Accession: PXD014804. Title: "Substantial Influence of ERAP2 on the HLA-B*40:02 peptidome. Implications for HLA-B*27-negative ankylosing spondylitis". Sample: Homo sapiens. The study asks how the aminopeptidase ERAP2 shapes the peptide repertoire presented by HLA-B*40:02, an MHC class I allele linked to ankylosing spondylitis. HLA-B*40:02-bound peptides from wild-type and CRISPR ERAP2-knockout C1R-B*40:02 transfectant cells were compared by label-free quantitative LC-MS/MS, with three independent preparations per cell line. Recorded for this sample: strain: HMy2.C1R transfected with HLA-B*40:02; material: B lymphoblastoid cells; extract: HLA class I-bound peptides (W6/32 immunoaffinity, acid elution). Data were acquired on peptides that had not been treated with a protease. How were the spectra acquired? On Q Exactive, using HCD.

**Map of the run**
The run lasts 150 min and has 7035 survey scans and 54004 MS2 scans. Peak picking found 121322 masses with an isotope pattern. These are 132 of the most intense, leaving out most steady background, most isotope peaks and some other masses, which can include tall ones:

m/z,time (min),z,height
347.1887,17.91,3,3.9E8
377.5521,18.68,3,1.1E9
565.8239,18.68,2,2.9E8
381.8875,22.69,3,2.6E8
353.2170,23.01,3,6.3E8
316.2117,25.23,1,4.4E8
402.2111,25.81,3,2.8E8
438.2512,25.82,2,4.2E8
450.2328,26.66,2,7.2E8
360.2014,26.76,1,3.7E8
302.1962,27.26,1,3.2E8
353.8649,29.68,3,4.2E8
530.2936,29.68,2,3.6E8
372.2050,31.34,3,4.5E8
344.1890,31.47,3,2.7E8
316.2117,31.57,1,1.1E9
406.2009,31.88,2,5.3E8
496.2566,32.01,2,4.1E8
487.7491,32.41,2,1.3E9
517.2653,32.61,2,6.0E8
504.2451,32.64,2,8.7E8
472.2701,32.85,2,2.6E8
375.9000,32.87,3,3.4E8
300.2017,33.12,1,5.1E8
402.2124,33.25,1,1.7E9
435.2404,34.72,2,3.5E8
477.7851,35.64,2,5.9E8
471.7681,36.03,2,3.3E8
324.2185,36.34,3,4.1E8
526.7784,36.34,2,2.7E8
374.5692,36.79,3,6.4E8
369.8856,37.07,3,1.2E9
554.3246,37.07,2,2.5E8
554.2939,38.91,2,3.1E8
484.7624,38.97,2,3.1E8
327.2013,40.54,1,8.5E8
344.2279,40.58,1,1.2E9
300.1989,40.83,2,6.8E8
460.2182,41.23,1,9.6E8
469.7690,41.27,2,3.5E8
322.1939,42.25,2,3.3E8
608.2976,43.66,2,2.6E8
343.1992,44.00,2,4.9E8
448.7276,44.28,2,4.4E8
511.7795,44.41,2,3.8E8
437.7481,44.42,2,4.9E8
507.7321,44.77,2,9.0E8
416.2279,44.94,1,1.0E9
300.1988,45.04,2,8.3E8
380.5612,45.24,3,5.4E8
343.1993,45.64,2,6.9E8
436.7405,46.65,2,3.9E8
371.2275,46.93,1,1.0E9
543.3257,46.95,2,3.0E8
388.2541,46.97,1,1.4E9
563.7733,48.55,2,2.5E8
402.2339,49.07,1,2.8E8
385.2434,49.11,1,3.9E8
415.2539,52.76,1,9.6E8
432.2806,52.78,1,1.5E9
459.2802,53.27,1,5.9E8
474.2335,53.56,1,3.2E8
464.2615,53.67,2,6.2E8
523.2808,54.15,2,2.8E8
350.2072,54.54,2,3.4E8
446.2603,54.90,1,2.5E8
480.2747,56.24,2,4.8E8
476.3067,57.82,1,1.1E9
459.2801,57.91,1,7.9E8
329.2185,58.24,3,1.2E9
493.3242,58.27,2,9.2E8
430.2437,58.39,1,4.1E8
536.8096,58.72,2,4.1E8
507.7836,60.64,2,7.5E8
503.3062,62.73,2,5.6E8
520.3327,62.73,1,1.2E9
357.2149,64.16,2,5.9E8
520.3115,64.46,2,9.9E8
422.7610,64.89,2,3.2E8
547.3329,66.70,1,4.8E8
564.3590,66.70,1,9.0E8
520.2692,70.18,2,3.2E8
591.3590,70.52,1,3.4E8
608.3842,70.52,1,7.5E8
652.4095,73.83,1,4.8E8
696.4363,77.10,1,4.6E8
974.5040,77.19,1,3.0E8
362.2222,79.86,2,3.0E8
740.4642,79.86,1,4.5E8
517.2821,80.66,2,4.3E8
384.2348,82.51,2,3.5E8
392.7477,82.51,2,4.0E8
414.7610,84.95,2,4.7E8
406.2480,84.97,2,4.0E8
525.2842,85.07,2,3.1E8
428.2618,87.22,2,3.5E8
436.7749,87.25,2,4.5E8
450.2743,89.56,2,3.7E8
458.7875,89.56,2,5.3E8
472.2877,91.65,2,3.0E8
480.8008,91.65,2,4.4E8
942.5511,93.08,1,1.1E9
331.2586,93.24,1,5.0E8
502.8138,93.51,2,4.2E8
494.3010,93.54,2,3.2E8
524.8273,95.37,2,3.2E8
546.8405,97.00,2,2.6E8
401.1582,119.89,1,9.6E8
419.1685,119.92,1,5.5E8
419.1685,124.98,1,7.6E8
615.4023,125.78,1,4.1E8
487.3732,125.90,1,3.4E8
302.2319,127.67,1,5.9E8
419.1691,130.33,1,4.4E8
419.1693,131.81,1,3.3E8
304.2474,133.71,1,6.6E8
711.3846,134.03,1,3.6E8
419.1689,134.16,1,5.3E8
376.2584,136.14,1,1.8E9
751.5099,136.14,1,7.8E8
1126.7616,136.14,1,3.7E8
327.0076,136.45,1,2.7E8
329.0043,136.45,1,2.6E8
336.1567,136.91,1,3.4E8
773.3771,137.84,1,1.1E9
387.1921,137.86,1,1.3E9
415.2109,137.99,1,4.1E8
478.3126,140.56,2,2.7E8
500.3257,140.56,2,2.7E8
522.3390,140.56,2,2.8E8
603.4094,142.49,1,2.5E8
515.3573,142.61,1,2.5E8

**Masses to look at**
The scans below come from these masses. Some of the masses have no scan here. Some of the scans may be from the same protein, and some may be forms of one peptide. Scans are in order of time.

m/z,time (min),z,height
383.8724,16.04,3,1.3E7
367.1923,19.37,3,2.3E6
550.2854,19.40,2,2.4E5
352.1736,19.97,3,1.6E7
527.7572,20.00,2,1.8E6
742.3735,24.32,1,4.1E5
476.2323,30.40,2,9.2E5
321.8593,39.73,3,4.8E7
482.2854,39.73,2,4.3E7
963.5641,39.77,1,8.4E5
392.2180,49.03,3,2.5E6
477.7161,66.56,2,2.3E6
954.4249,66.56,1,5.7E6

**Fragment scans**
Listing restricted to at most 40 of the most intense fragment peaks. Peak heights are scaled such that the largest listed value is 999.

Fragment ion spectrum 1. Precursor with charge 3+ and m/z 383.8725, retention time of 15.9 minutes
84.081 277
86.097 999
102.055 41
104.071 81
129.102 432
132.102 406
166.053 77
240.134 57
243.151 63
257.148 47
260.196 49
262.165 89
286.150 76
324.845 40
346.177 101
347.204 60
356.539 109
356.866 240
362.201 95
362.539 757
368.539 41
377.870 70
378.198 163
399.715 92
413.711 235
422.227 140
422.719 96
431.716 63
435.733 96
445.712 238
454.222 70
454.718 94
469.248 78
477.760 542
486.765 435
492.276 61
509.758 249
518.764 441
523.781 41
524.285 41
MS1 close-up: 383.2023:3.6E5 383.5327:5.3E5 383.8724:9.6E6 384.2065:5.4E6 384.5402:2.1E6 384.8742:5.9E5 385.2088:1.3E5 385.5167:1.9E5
Interpreted peaks:
| m/z | ion |
|---|---|
| 132.102 | y(1) |
| 260.196 | y(2) |
| 286.150 | b(2) |
| 257.148 | b(4)²⁺ |
| 445.712 | b(7)²⁺ |
| 509.758 | b(8)²⁺ |
| 362.539 | prec-CH4SO³⁺ |
| 377.870 | prec-H2O³⁺ |
| 378.198 | prec-NH3³⁺ |
| 84.081 | imm(K-NH3) |
| 86.097 | imm(L/I) |
| 102.055 | imm(E) |
Candidate sequences:
- REARM(ox)TEKL, probability 0.99
From: SWI/SNF-related matrix-associated actin-dependent regulator of chromatin subfamily A member 2 (SMARCA2, P51531)

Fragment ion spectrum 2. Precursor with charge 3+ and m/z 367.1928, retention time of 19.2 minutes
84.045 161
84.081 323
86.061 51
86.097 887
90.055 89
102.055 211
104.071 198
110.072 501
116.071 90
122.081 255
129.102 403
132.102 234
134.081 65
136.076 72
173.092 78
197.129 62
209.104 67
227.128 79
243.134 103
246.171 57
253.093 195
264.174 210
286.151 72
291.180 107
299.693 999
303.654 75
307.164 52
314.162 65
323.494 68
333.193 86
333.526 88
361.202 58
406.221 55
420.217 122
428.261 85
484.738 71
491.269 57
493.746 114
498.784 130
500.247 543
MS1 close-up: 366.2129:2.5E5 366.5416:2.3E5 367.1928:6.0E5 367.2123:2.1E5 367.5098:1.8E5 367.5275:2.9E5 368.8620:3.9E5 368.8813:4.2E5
Interpreted peaks:
| m/z | ion |
|---|---|
| 132.102 | y(1) |
| 303.654 | y(5)²⁺ |
| 253.093 | b(2) |
| 420.217 | b(7)²⁺ |
| 484.738 | b(8)²⁺ |
| 243.134 | y(2)-H2O |
| 307.164 | b(5)-H2O²⁺ |
| 84.045 | imm(E-H2O) |
| 84.081 | imm(K-NH3) |
| 86.097 | imm(L/I) |
| 102.055 | imm(E) |
| 110.072 | imm(H) |
Candidate sequences:
- HDLKHAHEL, probability 0.99
From: Armadillo repeat-containing protein 8 (ARMC8, Q8IUR7)

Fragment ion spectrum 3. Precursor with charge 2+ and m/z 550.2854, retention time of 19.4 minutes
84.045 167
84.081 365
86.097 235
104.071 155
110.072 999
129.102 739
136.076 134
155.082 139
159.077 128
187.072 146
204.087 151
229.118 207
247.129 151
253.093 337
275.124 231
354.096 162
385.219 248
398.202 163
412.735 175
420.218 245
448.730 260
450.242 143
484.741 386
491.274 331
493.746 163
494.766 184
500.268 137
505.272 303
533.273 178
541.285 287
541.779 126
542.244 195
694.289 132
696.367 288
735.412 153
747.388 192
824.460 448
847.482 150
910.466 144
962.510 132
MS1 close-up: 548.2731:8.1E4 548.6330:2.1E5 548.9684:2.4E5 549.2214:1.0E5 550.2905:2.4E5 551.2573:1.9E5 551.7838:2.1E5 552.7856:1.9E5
Same neutral mass as scan 2, at another charge and at about the same time. Shared peaks include scan 2's b(2), b(7)²⁺ and b(8)²⁺.
Interpreted peaks:
| m/z | ion |
|---|---|
| 398.202 | y(3) |
| 847.482 | y(7) |
| 962.510 | y(8) |
| 253.093 | b(2) |
| 420.218 | b(7)²⁺ |
| 484.741 | b(8)²⁺ |
| 541.285 | prec-H2O²⁺ |
| 541.779 | prec-NH3²⁺ |
| 84.045 | imm(E-H2O) |
| 84.081 | imm(K-NH3) |
| 86.097 | imm(L/I) |
| 110.072 | imm(H) |
Candidate sequences:
- HDLKHAHEL, probability 0.99
From: Armadillo repeat-containing protein 8 (ARMC8, Q8IUR7)

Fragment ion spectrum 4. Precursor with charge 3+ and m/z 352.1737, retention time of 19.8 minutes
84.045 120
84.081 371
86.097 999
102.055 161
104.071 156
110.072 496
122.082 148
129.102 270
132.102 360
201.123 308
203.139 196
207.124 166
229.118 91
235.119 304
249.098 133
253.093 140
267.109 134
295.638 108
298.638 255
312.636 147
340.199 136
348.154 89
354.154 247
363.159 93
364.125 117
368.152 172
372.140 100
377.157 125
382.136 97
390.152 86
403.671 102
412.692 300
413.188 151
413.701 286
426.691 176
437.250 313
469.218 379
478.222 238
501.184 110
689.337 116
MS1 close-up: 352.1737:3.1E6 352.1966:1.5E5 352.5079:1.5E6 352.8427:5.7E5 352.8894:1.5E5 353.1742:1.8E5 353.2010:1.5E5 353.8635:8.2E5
Interpreted peaks:
| m/z | ion |
|---|---|
| 132.102 | y(1) |
| 203.139 | y(2) |
| 340.199 | y(3) |
| 437.250 | y(4) |
| 689.337 | y(6) |
| 413.701 | y(7)²⁺ |
| 478.222 | y(8)²⁺ |
| 229.118 | b(2) |
| 426.691 | b(7)²⁺ |
| 469.218 | y(8)-H2O²⁺ |
| 201.123 | a(2) |
| 207.124 | int(HP-CO) |
| 235.119 | int(HP) |
| 249.098 | int(EH-H2O) |
| 253.093 | int(HD) |
| 267.109 | int(EH) |
| 364.125 | int(EHD-H2O) |
| 382.136 | int(EHD) |
| 390.152 | int(HDH) |
| 84.045 | imm(E-H2O) |
| 86.097 | imm(L/I) |
| 102.055 | imm(E) |
| 110.072 | imm(H) |
Candidate sequences:
- VEHDHPHAL, probability 0.99
From: Serine/threonine-protein kinase RIO1 (RIOK1, Q9BRS2)

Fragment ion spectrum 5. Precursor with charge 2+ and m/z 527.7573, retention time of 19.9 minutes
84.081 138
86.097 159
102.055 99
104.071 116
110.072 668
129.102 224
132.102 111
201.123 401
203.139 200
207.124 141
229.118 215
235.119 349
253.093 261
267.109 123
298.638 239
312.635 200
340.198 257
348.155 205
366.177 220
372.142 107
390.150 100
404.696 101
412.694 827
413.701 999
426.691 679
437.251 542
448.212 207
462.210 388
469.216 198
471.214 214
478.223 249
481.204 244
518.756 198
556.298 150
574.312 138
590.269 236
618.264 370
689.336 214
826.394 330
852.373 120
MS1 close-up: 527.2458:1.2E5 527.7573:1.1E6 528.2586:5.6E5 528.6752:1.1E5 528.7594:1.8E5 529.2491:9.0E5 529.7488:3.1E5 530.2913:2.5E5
Same neutral mass as scan 4, in a different charge state and at about the same time. Shared peaks include that scan's b(7)²⁺, y(1), y(2), y(3), y(4), y(6), y(7)²⁺ and y(8)²⁺.
Interpreted peaks:
| m/z | ion |
|---|---|
| 132.102 | y(1) |
| 203.139 | y(2) |
| 340.198 | y(3) |
| 437.251 | y(4) |
| 574.312 | y(5) |
| 689.336 | y(6) |
| 826.394 | y(7) |
| 413.701 | y(7)²⁺ |
| 478.223 | y(8)²⁺ |
| 229.118 | b(2) |
| 366.177 | b(3) |
| 481.204 | b(4) |
| 618.264 | b(5) |
| 852.373 | b(7) |
| 426.691 | b(7)²⁺ |
| 462.210 | b(8)²⁺ |
| 404.696 | y(7)-H2O²⁺ |
| 469.216 | y(8)-H2O²⁺ |
| 201.123 | a(2) |
| 590.269 | a(5) |
| 518.756 | prec-H2O²⁺ |
| 207.124 | int(HP-CO) |
| 235.119 | int(HP) |
| 253.093 | int(HD) |
| 267.109 | int(EH) |
| 390.150 | int(HDH) |
| 86.097 | imm(L/I) |
| 102.055 | imm(E) |
| 110.072 | imm(H) |
Candidate sequences:
- VEHDHPHAL, probability 0.99
From: Serine/threonine-protein kinase RIO1 (RIOK1, Q9BRS2)

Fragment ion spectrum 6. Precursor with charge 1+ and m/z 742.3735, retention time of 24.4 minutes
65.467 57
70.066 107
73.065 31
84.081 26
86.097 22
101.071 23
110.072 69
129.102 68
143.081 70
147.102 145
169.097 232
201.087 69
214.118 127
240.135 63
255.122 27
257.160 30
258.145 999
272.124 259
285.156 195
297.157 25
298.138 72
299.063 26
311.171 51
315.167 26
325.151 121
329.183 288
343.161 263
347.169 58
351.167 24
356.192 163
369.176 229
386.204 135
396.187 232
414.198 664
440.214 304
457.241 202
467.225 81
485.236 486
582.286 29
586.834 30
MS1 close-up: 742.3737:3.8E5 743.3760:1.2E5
Interpreted peaks:
| m/z | ion |
|---|---|
| 258.145 | y(3) |
| 329.183 | y(4) |
| 201.087 | b(2) |
| 272.124 | b(3) |
| 343.161 | b(4) |
| 414.198 | b(5) |
| 485.236 | b(6) |
| 582.286 | b(7) |
| 143.081 | y(2)-H2O |
| 240.135 | y(3)-H2O |
| 311.171 | y(4)-H2O |
| 325.151 | b(4)-H2O |
| 396.187 | b(5)-H2O |
| 467.225 | b(6)-H2O |
| 315.167 | a(4) |
| 386.204 | a(5) |
| 457.241 | a(6) |
| 169.097 | int(AP) |
| 214.118 | int(AAA) |
| 285.156 | int(AAAA) |
| 70.066 | imm(P) |
Candidate sequences:
- AEAAAAPAA, probability 0.98
From: ATP synthase F(1) complex subunit delta, mitochondrial (ATP5F1D, P30049)

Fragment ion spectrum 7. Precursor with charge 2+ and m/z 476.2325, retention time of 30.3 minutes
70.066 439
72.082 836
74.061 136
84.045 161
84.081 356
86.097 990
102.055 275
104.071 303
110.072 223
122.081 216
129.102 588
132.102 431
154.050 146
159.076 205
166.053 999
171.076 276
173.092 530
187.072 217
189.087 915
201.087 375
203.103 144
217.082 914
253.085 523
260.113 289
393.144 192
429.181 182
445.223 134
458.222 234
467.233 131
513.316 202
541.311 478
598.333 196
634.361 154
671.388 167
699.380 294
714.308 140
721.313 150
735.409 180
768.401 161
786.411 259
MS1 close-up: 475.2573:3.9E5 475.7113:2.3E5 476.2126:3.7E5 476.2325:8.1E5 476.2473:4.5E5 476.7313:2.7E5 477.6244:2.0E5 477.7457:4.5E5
Interpreted peaks:
| m/z | ion |
|---|---|
| 166.053 | y(1) |
| 253.085 | y(2) |
| 541.311 | b(5) |
| 598.333 | b(6) |
| 699.380 | b(7) |
| 786.411 | b(8) |
| 102.055 | y(1)-CH4SO |
| 189.087 | y(2)-CH4SO |
| 393.144 | y(4)-H2O |
| 768.401 | b(8)-H2O |
| 513.316 | a(5) |
| 671.388 | a(7) |
| 72.082 | imm(V) |
| 74.061 | imm(T) |
| 86.097 | imm(L/I) |
Candidate sequences:
- RDLGVGTSM(ox), probability 0.99
From: Fanconi anemia group E protein (FANCE, Q9HB96)

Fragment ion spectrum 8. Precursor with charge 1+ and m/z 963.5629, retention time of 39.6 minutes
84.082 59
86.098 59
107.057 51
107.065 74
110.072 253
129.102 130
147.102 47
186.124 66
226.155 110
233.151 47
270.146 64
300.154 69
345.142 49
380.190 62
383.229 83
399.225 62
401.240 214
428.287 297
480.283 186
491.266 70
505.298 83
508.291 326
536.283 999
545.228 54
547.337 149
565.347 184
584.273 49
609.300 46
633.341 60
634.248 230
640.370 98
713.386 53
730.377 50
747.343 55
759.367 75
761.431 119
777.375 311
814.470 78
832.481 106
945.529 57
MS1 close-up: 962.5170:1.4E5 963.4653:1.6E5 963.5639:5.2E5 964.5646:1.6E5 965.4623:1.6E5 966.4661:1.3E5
Interpreted peaks:
| m/z | ion |
|---|---|
| 428.287 | y(4) |
| 565.347 | y(5) |
| 300.154 | b(3) |
| 399.225 | b(4) |
| 536.283 | b(5) |
| 633.341 | b(6) |
| 761.431 | b(7) |
| 508.291 | a(5) |
| 226.155 | int(PK) |
| 84.082 | imm(K-NH3) |
| 86.098 | imm(L/I) |
| 110.072 | imm(H) |
Candidate sequences:
- GELVHPKAL, probability 0.99
From: Heterochromatin protein 1-binding protein 3 (HP1BP3, Q5SSJ5)

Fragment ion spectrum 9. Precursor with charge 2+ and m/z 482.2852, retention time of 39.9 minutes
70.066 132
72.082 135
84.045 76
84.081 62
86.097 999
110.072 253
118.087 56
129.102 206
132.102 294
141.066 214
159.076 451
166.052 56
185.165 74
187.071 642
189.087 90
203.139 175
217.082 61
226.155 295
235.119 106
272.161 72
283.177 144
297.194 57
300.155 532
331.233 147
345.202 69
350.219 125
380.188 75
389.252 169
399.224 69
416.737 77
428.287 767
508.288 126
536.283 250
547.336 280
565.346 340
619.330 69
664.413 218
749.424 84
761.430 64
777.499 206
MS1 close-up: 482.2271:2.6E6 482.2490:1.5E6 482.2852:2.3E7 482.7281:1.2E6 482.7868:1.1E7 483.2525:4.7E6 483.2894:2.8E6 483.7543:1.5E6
Same neutral mass as scan 8, at another charge and at about the same time. Shared peaks include that scan's b(3), b(4), b(5), b(7), y(4) and y(5).
Interpreted peaks:
| m/z | ion |
|---|---|
| 132.102 | y(1) |
| 203.139 | y(2) |
| 331.233 | y(3) |
| 428.287 | y(4) |
| 565.346 | y(5) |
| 283.177 | y(5)²⁺ |
| 664.413 | y(6) |
| 777.499 | y(7) |
| 389.252 | y(7)²⁺ |
| 187.071 | b(2) |
| 300.155 | b(3) |
| 399.224 | b(4) |
| 536.283 | b(5) |
| 761.430 | b(7) |
| 416.737 | b(8)²⁺ |
| 159.076 | a(2) |
| 272.161 | a(3) |
| 508.288 | a(5) |
| 226.155 | int(PK) |
| 235.119 | int(HP) |
| 297.194 | int(PKA) |
| 350.219 | int(LVH) |
| 70.066 | imm(P) |
| 72.082 | imm(V) |
| 84.045 | imm(E-H2O) |
| 84.081 | imm(K-NH3) |
| 86.097 | imm(L/I) |
| 110.072 | imm(H) |
Candidate sequences:
- GELVHPKAL, probability 0.99
From: Heterochromatin protein 1-binding protein 3 (HP1BP3, Q5SSJ5)

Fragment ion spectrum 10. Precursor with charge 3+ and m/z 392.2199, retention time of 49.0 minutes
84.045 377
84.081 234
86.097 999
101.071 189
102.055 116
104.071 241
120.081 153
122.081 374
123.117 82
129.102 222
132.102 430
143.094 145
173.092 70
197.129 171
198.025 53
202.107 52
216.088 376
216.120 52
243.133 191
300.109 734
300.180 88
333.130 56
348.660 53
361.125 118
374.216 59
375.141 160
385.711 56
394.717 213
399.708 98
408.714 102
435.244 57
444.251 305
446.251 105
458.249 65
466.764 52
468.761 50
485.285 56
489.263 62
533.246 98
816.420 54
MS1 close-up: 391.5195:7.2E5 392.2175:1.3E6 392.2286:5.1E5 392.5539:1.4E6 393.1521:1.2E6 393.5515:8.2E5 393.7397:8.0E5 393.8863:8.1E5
Interpreted peaks:
| m/z | ion |
|---|---|
| 132.102 | y(1) |
| 816.420 | b(7) |
| 408.714 | b(7)²⁺ |
| 458.249 | b(8)²⁺ |
| 243.133 | y(2)-NH3 |
| 399.708 | b(7)-H2O²⁺ |
| 84.045 | imm(E-H2O) |
| 84.081 | imm(K-NH3) |
| 86.097 | imm(L/I) |
| 101.071 | imm(Q) |
| 102.055 | imm(E) |
Candidate sequences:
- REKDSSLVQL, probability 0.90
From: Calcium-binding and coiled-coil domain-containing protein 1 (CALCOCO1, Q9P1Z2)

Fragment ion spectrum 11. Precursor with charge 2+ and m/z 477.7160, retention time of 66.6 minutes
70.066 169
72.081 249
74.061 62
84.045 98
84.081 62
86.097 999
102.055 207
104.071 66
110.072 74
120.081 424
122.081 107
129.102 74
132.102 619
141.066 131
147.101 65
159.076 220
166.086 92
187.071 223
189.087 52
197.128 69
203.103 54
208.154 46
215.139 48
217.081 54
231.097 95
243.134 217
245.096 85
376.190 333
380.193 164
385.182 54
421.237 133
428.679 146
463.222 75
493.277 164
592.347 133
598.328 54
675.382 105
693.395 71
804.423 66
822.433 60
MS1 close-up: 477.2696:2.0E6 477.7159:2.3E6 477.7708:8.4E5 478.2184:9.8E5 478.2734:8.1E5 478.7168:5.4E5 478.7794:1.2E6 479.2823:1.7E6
Interpreted peaks:
| m/z | ion |
|---|---|
| 132.102 | y(1) |
| 376.190 | y(3) |
| 463.222 | y(4) |
| 187.071 | b(2) |
| 215.139 | y(2)-CH4SO |
| 159.076 | a(2) |
| 245.096 | int(PM(ox)) |
| 70.066 | imm(P) |
| 84.045 | imm(E-H2O) |
| 86.097 | imm(L/I) |
| 102.055 | imm(E) |
| 120.081 | imm(F) |
Candidate sequences:
- GEFSASPM(ox)L, probability 0.98
From: Serine/arginine repetitive matrix protein 2 (SRRM2, Q9UQ35)

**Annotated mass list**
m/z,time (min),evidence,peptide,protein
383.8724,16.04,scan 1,REARM(ox)TEKL,SMARCA2
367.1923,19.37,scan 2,HDLKHAHEL,ARMC8
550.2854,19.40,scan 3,HDLKHAHEL,ARMC8
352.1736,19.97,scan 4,VEHDHPHAL,RIOK1
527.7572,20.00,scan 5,VEHDHPHAL,RIOK1
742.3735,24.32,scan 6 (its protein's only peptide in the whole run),AEAAAAPAA,ATP5F1D (rests on one peptide)
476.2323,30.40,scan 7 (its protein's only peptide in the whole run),RDLGVGTSM(ox),FANCE (rests on one peptide)
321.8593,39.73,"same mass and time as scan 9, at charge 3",GELVHPKAL,HP1BP3
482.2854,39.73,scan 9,GELVHPKAL,HP1BP3
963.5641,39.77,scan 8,GELVHPKAL,HP1BP3
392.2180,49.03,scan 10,REKDSSLVQL,CALCOCO1
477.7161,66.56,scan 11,GEFSASPM(ox)L,SRRM2
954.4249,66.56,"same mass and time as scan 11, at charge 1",GEFSASPM(ox)L,SRRM2